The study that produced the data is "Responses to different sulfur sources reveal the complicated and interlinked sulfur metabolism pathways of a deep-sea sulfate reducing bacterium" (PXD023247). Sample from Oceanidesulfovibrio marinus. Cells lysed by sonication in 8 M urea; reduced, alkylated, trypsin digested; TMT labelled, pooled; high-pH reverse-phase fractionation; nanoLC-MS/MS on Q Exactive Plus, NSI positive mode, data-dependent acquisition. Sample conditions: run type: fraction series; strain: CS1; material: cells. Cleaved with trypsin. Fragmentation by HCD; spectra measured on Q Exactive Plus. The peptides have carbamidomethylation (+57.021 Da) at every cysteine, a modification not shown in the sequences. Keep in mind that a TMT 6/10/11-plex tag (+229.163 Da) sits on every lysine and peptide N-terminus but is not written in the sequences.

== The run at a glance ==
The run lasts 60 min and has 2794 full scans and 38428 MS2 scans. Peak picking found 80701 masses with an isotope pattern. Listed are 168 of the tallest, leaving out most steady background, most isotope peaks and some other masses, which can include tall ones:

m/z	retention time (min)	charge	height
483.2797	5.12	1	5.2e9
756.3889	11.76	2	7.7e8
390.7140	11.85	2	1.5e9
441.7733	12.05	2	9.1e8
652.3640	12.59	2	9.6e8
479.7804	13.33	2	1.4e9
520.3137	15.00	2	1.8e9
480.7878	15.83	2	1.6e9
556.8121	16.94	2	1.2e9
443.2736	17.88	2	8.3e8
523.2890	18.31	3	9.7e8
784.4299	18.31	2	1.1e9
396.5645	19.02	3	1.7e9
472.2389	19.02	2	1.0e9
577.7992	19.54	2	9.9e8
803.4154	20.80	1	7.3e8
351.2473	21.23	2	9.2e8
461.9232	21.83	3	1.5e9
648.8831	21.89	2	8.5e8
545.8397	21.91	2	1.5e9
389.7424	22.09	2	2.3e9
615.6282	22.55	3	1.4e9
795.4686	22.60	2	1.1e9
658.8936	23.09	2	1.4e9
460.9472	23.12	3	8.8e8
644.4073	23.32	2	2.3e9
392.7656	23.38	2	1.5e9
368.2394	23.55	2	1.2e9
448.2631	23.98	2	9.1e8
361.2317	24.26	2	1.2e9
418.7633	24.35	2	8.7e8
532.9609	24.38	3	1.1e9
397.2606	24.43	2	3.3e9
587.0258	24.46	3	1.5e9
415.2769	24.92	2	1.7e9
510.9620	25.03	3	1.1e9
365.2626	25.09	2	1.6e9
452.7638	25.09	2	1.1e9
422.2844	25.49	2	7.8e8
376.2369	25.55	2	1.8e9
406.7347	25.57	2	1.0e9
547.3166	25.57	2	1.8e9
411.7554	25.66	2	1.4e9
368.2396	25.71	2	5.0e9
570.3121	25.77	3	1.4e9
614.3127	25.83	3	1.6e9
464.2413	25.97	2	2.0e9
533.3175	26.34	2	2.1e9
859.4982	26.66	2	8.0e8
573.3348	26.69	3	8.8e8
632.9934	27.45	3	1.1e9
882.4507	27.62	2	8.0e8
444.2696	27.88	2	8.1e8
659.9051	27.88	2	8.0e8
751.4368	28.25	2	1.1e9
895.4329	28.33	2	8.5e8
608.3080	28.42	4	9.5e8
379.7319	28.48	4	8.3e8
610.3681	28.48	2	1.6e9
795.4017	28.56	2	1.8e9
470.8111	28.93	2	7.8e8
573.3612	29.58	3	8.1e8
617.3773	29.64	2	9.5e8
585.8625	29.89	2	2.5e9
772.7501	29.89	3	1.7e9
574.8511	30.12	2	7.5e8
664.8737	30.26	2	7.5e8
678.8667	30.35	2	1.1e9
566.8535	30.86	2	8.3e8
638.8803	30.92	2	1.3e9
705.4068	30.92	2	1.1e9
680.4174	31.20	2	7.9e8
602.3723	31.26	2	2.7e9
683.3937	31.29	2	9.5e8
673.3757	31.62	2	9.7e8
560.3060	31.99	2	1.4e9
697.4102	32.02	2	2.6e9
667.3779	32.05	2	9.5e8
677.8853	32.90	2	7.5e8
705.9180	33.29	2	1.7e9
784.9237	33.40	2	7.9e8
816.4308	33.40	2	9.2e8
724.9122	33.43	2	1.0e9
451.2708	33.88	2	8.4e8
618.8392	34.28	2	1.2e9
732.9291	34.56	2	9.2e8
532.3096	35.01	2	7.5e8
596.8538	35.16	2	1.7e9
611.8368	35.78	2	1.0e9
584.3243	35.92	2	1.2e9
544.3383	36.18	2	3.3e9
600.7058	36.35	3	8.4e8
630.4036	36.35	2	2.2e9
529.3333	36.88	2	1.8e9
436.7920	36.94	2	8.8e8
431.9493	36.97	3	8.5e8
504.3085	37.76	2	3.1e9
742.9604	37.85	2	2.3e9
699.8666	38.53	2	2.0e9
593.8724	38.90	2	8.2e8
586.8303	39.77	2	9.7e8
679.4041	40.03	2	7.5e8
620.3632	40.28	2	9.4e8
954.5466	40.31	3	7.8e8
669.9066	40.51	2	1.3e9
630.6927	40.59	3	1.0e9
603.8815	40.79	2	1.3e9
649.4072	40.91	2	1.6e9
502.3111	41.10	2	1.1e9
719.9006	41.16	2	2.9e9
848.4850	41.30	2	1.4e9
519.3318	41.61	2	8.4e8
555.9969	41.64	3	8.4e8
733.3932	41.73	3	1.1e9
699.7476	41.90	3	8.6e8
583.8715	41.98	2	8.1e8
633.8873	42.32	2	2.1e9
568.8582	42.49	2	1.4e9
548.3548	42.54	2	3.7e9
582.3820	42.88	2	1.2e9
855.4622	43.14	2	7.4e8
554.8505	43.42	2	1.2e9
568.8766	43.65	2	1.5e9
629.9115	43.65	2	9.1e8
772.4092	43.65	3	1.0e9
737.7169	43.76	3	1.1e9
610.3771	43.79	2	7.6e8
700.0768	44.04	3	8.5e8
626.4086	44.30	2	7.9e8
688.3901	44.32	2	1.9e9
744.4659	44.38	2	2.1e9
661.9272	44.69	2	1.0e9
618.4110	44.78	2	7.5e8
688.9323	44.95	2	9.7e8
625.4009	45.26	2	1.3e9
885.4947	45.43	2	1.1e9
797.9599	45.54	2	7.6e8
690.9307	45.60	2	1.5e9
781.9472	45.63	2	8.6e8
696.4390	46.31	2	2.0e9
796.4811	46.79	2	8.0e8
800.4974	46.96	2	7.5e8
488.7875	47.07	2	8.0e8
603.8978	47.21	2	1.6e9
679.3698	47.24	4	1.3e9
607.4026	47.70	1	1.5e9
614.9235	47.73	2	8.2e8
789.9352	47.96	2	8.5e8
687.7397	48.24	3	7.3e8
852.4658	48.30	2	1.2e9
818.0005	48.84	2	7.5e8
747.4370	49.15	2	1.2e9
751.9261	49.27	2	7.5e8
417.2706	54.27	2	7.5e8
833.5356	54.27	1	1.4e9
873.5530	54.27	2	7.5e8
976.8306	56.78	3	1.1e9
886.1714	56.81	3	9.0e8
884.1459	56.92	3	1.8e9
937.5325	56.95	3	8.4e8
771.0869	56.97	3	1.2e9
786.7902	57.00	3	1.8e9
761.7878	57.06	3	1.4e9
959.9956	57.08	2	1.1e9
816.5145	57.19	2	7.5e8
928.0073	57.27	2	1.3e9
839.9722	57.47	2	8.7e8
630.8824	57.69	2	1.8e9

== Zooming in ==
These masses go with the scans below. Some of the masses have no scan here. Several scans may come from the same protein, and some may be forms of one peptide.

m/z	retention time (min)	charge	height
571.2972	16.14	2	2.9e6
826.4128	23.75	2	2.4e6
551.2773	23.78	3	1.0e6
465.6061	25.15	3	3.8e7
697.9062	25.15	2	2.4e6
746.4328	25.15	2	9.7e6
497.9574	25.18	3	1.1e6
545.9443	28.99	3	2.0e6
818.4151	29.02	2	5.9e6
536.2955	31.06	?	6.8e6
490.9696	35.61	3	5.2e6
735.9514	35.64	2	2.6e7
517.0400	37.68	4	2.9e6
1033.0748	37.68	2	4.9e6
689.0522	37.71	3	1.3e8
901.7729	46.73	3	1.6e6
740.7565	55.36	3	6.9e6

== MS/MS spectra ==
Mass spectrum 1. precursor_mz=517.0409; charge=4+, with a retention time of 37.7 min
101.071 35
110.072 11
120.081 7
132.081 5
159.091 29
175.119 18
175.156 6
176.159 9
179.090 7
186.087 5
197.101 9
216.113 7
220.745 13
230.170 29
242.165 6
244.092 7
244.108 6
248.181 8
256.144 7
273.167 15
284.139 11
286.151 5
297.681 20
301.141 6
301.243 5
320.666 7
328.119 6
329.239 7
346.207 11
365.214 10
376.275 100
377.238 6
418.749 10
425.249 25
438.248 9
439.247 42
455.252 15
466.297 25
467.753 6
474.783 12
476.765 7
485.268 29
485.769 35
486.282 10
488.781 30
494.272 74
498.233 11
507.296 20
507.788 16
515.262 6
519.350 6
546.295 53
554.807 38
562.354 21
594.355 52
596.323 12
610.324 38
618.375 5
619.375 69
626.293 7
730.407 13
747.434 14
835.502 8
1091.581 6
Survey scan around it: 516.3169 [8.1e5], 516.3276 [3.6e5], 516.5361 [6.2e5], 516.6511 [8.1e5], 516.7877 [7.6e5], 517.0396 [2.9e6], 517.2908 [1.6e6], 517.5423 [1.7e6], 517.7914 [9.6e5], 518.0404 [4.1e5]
Candidate peptides:
  VHQPWVDQVQGWK (prob. 99%)
Assignments: immonium Q (101.071); immonium H (110.072); immonium W (159.091); int. QG (186.087); int. GW-CO (216.113); tag ion (230.170); int. DQ (244.092); int. GW (244.108); int. PW-CO (256.144); y2-NH3++ (273.167); int. PW (284.139); b3++ (297.681); a1 (301.243); b1 (329.239); b4++ (346.207); y1 (376.275); b5++ (439.247); b2 (466.297); b6++ (488.781); int. PWVD (498.233); b7++ (546.295); y2 (562.354); b3 (594.355); b8++ (610.324); y3 (619.375); int. PWVDQ (626.293); y4-NH3 (730.407); y4 (747.434); b7 (1091.581)

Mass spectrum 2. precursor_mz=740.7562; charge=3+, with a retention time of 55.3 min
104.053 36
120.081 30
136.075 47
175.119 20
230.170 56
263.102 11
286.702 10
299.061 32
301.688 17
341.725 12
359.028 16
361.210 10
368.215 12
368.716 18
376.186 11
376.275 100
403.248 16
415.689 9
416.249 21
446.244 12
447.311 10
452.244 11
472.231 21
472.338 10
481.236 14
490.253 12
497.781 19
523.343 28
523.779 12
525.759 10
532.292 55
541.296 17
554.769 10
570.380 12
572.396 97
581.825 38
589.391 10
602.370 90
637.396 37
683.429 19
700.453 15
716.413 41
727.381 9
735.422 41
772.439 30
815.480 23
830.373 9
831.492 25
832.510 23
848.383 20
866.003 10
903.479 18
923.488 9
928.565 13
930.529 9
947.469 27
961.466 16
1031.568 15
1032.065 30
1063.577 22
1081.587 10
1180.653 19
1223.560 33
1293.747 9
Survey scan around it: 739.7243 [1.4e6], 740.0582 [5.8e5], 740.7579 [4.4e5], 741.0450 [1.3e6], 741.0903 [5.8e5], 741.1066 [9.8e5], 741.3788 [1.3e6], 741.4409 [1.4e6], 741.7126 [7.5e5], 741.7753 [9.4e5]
Candidate peptides:
  MELTGADILLECLKR (prob. 45%)
  something else (prob. 55%)
Assignments: immonium M (104.053); y1 (175.119); tag ion (230.170); b1 (361.210); y4++ (403.248); b2 (490.253); y8++ (637.396); y13++ (866.003); y14++ (930.529); b7 (947.469)
Looks chimeric with: VLFNQYSVIIVNPEK (3+, m/z 741.11): y1 (376.275); b3 (589.391); y3 (602.370); y4 (716.413); y5 (815.480); b5 (831.492); y6 (928.565); b7 (1081.587); b8 (1180.653)

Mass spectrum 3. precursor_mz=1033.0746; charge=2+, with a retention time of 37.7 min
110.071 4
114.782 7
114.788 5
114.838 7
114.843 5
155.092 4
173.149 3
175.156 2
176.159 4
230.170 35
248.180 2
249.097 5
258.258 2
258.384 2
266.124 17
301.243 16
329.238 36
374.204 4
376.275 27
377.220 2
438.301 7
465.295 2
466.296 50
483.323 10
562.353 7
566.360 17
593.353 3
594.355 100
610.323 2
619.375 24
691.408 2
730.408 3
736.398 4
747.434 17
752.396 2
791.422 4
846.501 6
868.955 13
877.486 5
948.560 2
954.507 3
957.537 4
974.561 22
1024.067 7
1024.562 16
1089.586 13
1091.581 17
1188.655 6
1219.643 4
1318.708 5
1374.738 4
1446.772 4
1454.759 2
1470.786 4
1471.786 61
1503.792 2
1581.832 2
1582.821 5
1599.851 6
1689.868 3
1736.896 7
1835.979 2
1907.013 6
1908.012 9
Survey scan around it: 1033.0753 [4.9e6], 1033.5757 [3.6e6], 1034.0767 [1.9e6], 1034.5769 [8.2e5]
Same neutral mass as scan 1, at another charge and at about the same time. Shared peaks include scan 1's b2, b3, b7, b8++, y1, y2, y3 and y4.
Candidate peptides:
  VHQPWVDQVQGWK (prob. 99%)
Assignments: immonium H (110.071); tag ion (230.170); int. HQ (266.124); a1 (301.243); b1 (329.238); y1 (376.275); a2 (438.301); b2 (466.296); y2 (562.353); a3 (566.360); b3 (594.355); b8++ (610.323); y3 (619.375); b4 (691.408); y4-NH3 (730.408); y10++ (736.398); y4 (747.434); b11++ (752.396); y11-H2O++ (791.422); y5 (846.501); y12++ (868.955); b5 (877.486); y6-NH3 (957.537); y6 (974.561); parent-H2O++ (1024.067); parent-NH3++ (1024.562); y7 (1089.586); b7 (1091.581); y8 (1188.655); b8 (1219.643); b9 (1318.708); y9 (1374.738); b10 (1446.772); y10-NH3 (1454.759); y10 (1471.786); b11 (1503.792); y11-H2O (1581.832); y11-NH3 (1582.821); y11 (1599.851); b12 (1689.868); y12 (1736.896)

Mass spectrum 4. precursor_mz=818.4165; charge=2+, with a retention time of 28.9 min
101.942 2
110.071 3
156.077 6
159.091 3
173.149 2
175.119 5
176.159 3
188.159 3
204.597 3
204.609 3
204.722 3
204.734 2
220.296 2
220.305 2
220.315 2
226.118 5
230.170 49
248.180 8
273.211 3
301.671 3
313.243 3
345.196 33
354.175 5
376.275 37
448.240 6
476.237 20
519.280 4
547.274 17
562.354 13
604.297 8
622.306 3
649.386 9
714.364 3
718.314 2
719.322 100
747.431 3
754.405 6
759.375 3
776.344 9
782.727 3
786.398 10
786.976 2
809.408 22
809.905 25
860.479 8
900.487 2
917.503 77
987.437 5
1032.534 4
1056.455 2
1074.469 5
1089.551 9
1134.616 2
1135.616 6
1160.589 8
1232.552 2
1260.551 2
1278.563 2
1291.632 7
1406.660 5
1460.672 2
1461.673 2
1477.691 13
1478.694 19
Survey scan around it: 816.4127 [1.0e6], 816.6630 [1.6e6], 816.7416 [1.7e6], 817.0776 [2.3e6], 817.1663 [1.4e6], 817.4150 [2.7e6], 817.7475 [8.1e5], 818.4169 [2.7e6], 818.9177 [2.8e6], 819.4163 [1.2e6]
Candidate peptides:
  DMAGDGPNSWK (prob. 99%)
Assignments: immonium W (159.091); tag ion (230.170); b1 (345.196); y1 (376.275); a2 (448.240); b2 (476.237); a3 (519.280); b3 (547.274); y2 (562.354); b4 (604.297); y3 (649.386); b5 (719.322); b6 (776.344); parent-H2O++ (809.408); parent-NH3++ (809.905); y5 (860.479); y6 (917.503); b8 (987.437); y7 (1032.534); b9-H2O (1056.455); b9 (1074.469); y8 (1089.551); y9 (1160.589); a10 (1232.552); b10 (1260.551); y10 (1291.632)

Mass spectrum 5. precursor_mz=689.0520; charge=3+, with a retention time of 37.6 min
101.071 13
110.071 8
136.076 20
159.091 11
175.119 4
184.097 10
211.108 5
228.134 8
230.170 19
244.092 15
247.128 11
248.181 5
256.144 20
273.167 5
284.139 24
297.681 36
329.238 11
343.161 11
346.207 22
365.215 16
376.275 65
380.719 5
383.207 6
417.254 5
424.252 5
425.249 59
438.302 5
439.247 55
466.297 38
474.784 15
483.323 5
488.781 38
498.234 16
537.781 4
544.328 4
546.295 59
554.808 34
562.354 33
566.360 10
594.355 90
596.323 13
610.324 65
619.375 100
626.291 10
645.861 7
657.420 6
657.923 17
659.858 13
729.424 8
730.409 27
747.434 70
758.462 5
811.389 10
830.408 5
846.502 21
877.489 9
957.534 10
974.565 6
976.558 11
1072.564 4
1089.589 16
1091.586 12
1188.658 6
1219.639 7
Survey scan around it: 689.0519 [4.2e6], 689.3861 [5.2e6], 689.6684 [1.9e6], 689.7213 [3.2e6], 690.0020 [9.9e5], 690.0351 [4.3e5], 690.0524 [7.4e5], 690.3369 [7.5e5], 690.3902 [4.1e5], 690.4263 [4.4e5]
Same neutral mass as scan 1, at another charge and at about the same time. The peaks in common include that scan's b6++, b7, b7++, b8++, y1, y2, y3 and y4.
Candidate peptides:
  VHQPWVDQVQGWK (prob. 99%)
Assignments: immonium Q (101.071); immonium H (110.071); immonium W (159.091); int. QV (228.134); tag ion (230.170); int. DQ (244.092); int. PW-CO (256.144); y2-NH3++ (273.167); int. PW (284.139); b3++ (297.681); b1 (329.238); int. VDQ (343.161); b4++ (346.207); y1 (376.275); int. PWV (383.207); a2 (438.302); b5++ (439.247); b2 (466.297); b6++ (488.781); int. PWVD (498.234); b7-NH3++ (537.781); b7++ (546.295); y2 (562.354); a3 (566.360); b3 (594.355); b8++ (610.324); y3 (619.375); int. PWVDQ (626.291); b9++ (659.858); y4-H2O (729.424); y4-NH3 (730.409); y4 (747.434); y5 (846.502); b5 (877.489); y6-NH3 (957.534); y6 (974.565); b6 (976.558); y7-NH3 (1072.564); y7 (1089.589); b7 (1091.586); y8 (1188.658); b8 (1219.639)

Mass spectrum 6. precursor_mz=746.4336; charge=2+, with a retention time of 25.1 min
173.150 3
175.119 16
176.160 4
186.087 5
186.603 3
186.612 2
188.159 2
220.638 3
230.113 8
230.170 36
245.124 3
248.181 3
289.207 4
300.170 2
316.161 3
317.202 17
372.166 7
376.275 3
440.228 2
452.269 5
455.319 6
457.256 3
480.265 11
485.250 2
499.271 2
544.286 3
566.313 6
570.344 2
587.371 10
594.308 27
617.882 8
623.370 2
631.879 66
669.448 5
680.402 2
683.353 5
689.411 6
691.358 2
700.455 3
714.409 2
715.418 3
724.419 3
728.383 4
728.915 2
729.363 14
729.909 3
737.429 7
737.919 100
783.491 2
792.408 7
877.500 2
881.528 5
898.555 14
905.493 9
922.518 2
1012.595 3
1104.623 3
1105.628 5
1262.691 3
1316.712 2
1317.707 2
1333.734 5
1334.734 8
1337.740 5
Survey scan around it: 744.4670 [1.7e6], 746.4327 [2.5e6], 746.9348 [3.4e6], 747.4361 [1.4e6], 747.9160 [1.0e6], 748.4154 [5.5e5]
Candidate peptides:
  SYNPTIKPN (prob. 99%)
Assignments: y2 (230.113); tag ion (230.170); a1 (289.207); b1 (317.202); a2 (452.269); int. KP (455.319); b2 (480.265); a3 (566.313); y3-NH3 (570.344); y3 (587.371); b3 (594.308); b7-NH3++ (623.370); b7++ (631.879); int. PTIK (669.448); b8++ (680.402); b4 (691.358); y4 (700.455); parent-H2O++ (737.429); parent-NH3++ (737.919); y5-H2O (783.491); b5 (792.408); a6 (877.500); y6-NH3 (881.528); y6 (898.555); b6 (905.493); y7 (1012.595)

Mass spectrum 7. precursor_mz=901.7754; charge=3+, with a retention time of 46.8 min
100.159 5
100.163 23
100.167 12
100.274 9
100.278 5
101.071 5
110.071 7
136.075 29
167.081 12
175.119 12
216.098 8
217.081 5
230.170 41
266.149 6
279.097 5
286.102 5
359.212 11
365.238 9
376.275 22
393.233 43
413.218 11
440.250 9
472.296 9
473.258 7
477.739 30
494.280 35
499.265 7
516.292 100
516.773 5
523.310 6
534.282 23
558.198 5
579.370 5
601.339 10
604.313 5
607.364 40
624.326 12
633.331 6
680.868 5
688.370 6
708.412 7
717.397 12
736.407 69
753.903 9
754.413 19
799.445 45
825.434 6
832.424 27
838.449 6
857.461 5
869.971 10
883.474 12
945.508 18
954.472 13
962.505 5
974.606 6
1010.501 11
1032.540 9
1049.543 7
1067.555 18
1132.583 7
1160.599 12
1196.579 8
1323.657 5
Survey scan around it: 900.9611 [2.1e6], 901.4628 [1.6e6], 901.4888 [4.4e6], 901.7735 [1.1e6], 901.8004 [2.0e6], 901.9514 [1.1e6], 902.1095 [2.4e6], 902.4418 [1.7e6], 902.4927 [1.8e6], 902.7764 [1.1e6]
Candidate peptides:
  TSEGIDLSQYDTDSYPSVPPFR (prob. 99%)
Assignments: immonium Q (101.071); immonium Y (136.075); y1 (175.119); tag ion (230.170); y4-NH3 (499.265); y4 (516.292); b4 (604.313); b5 (717.397); y7 (799.445); b6 (832.424); b7 (945.508); y8 (962.505); b8 (1032.540); y9 (1049.543); b9 (1160.599); b10 (1323.657)
Looks chimeric with: IDTEHELPTLQWGDSDIM[Oxidation]K (3+, m/z 901.46): y1 (376.275); y2 (523.310); b4 (688.370); b5 (825.434); y5 (838.449); b6 (954.472); y7 (1010.501); b7 (1067.555); y8 (1196.579)

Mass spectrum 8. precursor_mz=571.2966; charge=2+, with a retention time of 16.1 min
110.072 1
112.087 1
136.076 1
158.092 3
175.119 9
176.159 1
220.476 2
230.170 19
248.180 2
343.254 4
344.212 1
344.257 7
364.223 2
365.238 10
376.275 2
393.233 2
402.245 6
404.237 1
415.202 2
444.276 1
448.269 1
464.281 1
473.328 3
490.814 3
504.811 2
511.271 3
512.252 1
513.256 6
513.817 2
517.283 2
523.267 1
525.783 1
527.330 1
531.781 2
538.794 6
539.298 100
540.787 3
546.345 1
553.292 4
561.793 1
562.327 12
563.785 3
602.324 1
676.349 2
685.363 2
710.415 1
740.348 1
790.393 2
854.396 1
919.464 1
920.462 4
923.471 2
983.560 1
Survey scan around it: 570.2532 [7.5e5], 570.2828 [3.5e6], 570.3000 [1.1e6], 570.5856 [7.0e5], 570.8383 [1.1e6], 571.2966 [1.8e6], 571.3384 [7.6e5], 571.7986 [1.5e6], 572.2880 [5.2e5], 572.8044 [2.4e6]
Candidate peptides:
  YM[Oxidation]AEGGLR (prob. 90%)
Assignments: immonium R-NH3 (112.087); immonium Y (136.076); y1-NH3 (158.092); y1 (175.119); tag ion (230.170); a1 (365.238); b1 (393.233); y4 (402.245); parent-CH4SO++ (539.298); y6 (602.324); b4-CH4SO (676.349); y7-CH4SO (685.363); b4 (740.348); b6-CH4SO (790.393); b6 (854.396)

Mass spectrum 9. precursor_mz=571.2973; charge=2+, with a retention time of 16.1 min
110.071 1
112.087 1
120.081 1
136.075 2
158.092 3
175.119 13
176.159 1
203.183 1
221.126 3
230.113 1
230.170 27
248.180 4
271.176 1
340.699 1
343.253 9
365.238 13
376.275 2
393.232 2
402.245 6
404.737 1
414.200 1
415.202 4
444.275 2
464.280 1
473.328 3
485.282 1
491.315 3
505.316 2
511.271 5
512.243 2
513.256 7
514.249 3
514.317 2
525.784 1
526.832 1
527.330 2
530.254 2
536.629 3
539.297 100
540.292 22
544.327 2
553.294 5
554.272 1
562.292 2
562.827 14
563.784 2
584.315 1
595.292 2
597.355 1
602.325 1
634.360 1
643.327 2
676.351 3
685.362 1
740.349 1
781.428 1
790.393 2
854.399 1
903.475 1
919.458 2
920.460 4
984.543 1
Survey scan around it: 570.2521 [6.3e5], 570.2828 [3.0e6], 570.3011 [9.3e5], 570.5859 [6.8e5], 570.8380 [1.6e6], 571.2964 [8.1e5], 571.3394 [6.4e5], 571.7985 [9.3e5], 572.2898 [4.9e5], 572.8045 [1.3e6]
The same precursor as scan 8 and at about the same time. The peaks in common include that scan's b1, b4, y1, y4 and y6.
Candidate peptides:
  YM[Oxidation]AEGGLR (prob. 90%)
Assignments: immonium R-NH3 (112.087); immonium Y (136.075); y1-NH3 (158.092); y1 (175.119); tag ion (230.170); y2-NH3 (271.176); a1 (365.238); b1 (393.232); y4 (402.245); parent-CH4SO++ (539.297); parent-H2O++ (562.292); y6-H2O (584.315); y6 (602.325); b4-CH4SO (676.351); y7-CH4SO (685.362); b4 (740.349); b6-CH4SO (790.393); b7-CH4SO (903.475)

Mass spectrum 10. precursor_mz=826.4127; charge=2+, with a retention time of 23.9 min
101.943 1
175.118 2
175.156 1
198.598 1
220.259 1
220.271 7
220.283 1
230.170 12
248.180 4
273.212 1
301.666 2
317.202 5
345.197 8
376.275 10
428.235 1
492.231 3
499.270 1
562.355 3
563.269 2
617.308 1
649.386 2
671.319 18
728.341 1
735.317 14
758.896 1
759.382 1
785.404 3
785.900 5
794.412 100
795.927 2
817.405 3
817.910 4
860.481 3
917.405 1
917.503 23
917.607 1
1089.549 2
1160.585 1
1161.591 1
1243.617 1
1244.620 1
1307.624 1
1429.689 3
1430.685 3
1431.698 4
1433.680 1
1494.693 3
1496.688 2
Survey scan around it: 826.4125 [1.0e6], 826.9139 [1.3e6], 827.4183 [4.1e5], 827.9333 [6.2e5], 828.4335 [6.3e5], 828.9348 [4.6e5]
Compared with scan 4, this peptide measures about 15.99 Da heavier. Shared peaks include that scan's b1, y1, y2, y3, y5, y6, y8 and y9. Shifted by that mass: that scan's b2 to 492.231, b3 to 563.269, b5 to 735.317, y10 to 1307.624.
Candidate peptides:
  DM[Oxidation]AGDGPNSWK (prob. 99%)
Assignments: tag ion (230.170); a1 (317.202); b1 (345.197); y1 (376.275); b2-CH4SO (428.235); b2 (492.231); b3-CH4SO (499.270); y2 (562.355); b3 (563.269); y3 (649.386); b5-CH4SO (671.319); b6-CH4SO (728.341); b5 (735.317); parent-CH4SO++ (794.412); parent-H2O++ (817.405); parent-H2O++ isotope (817.910); y5 (860.481); y6 (917.503); y8 (1089.549); y9 (1160.585); y9 isotope (1161.591); y10-CH4SO (1243.617); y10-CH4SO isotope (1244.620); y10 (1307.624)

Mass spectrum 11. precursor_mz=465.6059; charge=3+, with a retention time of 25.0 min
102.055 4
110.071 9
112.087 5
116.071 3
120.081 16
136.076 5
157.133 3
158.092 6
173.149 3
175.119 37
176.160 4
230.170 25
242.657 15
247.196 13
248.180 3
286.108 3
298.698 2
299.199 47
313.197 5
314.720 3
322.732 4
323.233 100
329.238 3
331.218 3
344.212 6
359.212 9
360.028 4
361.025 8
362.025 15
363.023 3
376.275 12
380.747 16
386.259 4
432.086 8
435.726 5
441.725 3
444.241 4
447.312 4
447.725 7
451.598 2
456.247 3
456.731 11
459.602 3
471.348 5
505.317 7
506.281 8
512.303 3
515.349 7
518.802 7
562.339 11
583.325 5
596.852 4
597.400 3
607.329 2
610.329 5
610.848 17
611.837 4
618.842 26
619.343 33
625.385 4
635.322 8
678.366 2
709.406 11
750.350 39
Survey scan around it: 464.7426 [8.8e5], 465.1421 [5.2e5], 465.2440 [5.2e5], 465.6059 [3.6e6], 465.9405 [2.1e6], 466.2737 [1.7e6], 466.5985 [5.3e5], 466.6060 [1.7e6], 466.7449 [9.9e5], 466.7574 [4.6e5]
Candidate peptides:
  EFEDLKR (prob. 95%)
Assignments: immonium E (102.055); immonium R-NH3 (112.087); immonium F (120.081); y1-NH3 (158.092); y1 (175.119); tag ion (230.170); y3-NH3++ (314.720); y3++ (323.233); a1 (331.218); b1 (359.212); y4++ (380.747); parent-H2O+++ (459.602); int. LK (471.348); b2 (506.281); y2-NH3 (515.349); y6++ (518.802); a3 (607.329); b6++ (610.848); b3 (635.322); b4 (750.350)

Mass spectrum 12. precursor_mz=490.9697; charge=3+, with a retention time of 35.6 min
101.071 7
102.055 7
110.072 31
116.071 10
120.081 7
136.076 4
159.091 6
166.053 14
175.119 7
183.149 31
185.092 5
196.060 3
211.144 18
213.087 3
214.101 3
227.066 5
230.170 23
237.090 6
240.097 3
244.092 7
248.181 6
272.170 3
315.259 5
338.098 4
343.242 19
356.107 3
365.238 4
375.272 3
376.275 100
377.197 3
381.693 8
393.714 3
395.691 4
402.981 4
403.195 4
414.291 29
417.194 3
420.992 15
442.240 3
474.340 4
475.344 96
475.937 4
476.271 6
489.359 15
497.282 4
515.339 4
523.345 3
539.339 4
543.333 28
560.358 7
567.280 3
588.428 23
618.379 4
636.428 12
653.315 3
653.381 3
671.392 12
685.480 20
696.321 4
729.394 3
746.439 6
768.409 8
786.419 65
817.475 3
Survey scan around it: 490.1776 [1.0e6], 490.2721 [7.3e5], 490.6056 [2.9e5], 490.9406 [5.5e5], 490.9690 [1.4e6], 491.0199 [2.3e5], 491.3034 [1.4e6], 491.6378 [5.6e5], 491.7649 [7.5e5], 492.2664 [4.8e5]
Candidate peptides:
  LAEQDPLVK (prob. 99%)
Assignments: immonium Q (101.071); immonium E (102.055); int. PL-CO (183.149); int. DP-CO (185.092); int. PL (211.144); int. DP (213.087); tag ion (230.170); int. QD (244.092); a1 (315.259); y4++ (343.242); y1 (376.275); b2 (414.291); y2 (475.344); a3 (515.339); b3 (543.333); y3 (588.428); b4-H2O (653.381); b4 (671.392); y4 (685.480); b5-H2O (768.409); b5 (786.419)

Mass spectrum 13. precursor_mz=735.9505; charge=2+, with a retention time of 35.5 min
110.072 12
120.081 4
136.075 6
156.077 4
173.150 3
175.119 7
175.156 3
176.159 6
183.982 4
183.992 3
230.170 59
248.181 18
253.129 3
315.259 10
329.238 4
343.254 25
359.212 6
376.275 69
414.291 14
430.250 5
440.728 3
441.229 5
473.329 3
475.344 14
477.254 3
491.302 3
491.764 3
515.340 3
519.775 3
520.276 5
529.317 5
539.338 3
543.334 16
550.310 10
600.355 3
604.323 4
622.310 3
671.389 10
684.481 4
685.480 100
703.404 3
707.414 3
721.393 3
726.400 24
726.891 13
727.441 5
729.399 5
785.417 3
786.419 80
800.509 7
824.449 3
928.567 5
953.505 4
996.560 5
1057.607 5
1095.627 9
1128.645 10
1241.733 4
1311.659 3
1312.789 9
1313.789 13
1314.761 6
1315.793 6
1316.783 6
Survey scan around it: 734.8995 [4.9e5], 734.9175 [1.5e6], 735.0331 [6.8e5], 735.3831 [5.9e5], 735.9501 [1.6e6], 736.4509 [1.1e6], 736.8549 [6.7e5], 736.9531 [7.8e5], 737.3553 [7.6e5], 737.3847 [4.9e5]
The same neutral mass as scan 12, in a different charge state and at about the same time. The peaks in common include scan 12's b2, b3, b4, b5, y1, y2 and y4.
Candidate peptides:
  LAEQDPLVK (prob. 99%)
Assignments: tag ion (230.170); a1 (315.259); b1 (343.254); y1 (376.275); b2 (414.291); y2 (475.344); a3 (515.340); b3 (543.334); b4 (671.389); y4 (685.480); parent-NH3++ (727.441); b5 (786.419); y5 (800.509); y6 (928.567); b7 (996.560); y7 (1057.607); b8 (1095.627); y8 (1128.645)

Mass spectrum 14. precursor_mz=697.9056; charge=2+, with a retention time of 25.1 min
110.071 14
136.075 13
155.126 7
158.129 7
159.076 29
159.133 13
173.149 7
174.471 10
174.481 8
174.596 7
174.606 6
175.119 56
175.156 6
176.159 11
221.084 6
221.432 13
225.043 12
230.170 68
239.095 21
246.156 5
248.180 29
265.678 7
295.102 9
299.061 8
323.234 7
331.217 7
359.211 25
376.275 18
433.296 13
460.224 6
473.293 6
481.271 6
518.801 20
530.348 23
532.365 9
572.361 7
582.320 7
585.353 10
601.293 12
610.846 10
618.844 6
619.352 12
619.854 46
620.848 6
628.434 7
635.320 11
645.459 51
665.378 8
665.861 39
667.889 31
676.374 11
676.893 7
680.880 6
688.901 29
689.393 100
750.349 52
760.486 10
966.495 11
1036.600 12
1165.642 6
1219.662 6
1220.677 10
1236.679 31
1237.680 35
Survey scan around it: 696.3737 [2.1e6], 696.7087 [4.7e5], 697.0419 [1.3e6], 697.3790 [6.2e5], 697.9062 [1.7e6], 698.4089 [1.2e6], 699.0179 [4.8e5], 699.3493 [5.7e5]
The same neutral mass as scan 11, in a different charge state and at about the same time. Shared peaks include scan 11's b1, b3, b4, b6++, y1 and y6++.
Candidate peptides:
  EFEDLKR (prob. 90%)
Assignments: y1 (175.119); tag ion (230.170); a1 (331.217); b1 (359.211); y6++ (518.801); b6++ (610.846); y3-NH3 (628.434); b3 (635.320); y3 (645.459); parent-H2O++ (688.901); parent-NH3++ (689.393); b4 (750.349); y4 (760.486); y6 (1036.600)

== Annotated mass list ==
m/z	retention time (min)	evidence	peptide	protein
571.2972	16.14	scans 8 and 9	YM[Oxidation]AEGGLR	Uncharacterized protein (A0A6P1ZPL1)
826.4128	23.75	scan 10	DM[Oxidation]AGDGPNSWK	Sirohydrochlorin cobaltochelatase (A0ABX6NBB2)
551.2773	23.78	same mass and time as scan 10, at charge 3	DM[Oxidation]AGDGPNSWK	Sirohydrochlorin cobaltochelatase (A0ABX6NBB2)
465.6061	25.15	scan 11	EFEDLKR	Sirohydrochlorin cobaltochelatase (A0ABX6NBB2)
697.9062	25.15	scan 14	EFEDLKR	Sirohydrochlorin cobaltochelatase (A0ABX6NBB2)
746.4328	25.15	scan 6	SYNPTIKPN	ilvB
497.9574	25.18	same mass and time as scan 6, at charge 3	SYNPTIKPN	ilvB
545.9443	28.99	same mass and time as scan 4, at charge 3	DMAGDGPNSWK	Sirohydrochlorin cobaltochelatase (A0ABX6NBB2)
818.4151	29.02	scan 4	DMAGDGPNSWK	Sirohydrochlorin cobaltochelatase (A0ABX6NBB2)
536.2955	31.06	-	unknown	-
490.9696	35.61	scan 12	LAEQDPLVK	Sirohydrochlorin cobaltochelatase (A0ABX6NBB2)
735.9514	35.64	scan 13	LAEQDPLVK	Sirohydrochlorin cobaltochelatase (A0ABX6NBB2)
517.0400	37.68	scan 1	VHQPWVDQVQGWK	ilvB
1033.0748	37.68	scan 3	VHQPWVDQVQGWK	ilvB
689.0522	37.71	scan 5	VHQPWVDQVQGWK	ilvB
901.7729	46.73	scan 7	TSEGIDLSQYDTDSYPSVPPFR	Uncharacterized protein (A0A6P1ZPL1)
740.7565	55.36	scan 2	MELTGADILLECLKR (only a guess)	ilvB, if the peptide is right

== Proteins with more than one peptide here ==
- Scans 1, 3, 5 and 6: 2 peptides of Acetolactate synthase (ilvB, A0A6P1ZJL3). These scans cover residues 180-188 and 343-355 of its 571 residues. Scan 2 may belong here too.
- Scans 4, 10, 11, 12, 13 and 14: 3 peptides of Sirohydrochlorin cobaltochelatase (E8L03_00305, A0ABX6NBB2). These scans cover residues 89-95, 165-173 and 214-224 of its 279 residues.
- Scans 7, 8 and 9: 2 peptides of Uncharacterized protein (DQK91_00650, A0A6P1ZPL1). These scans cover residues 60-67 and 271-292 of its 685 residues.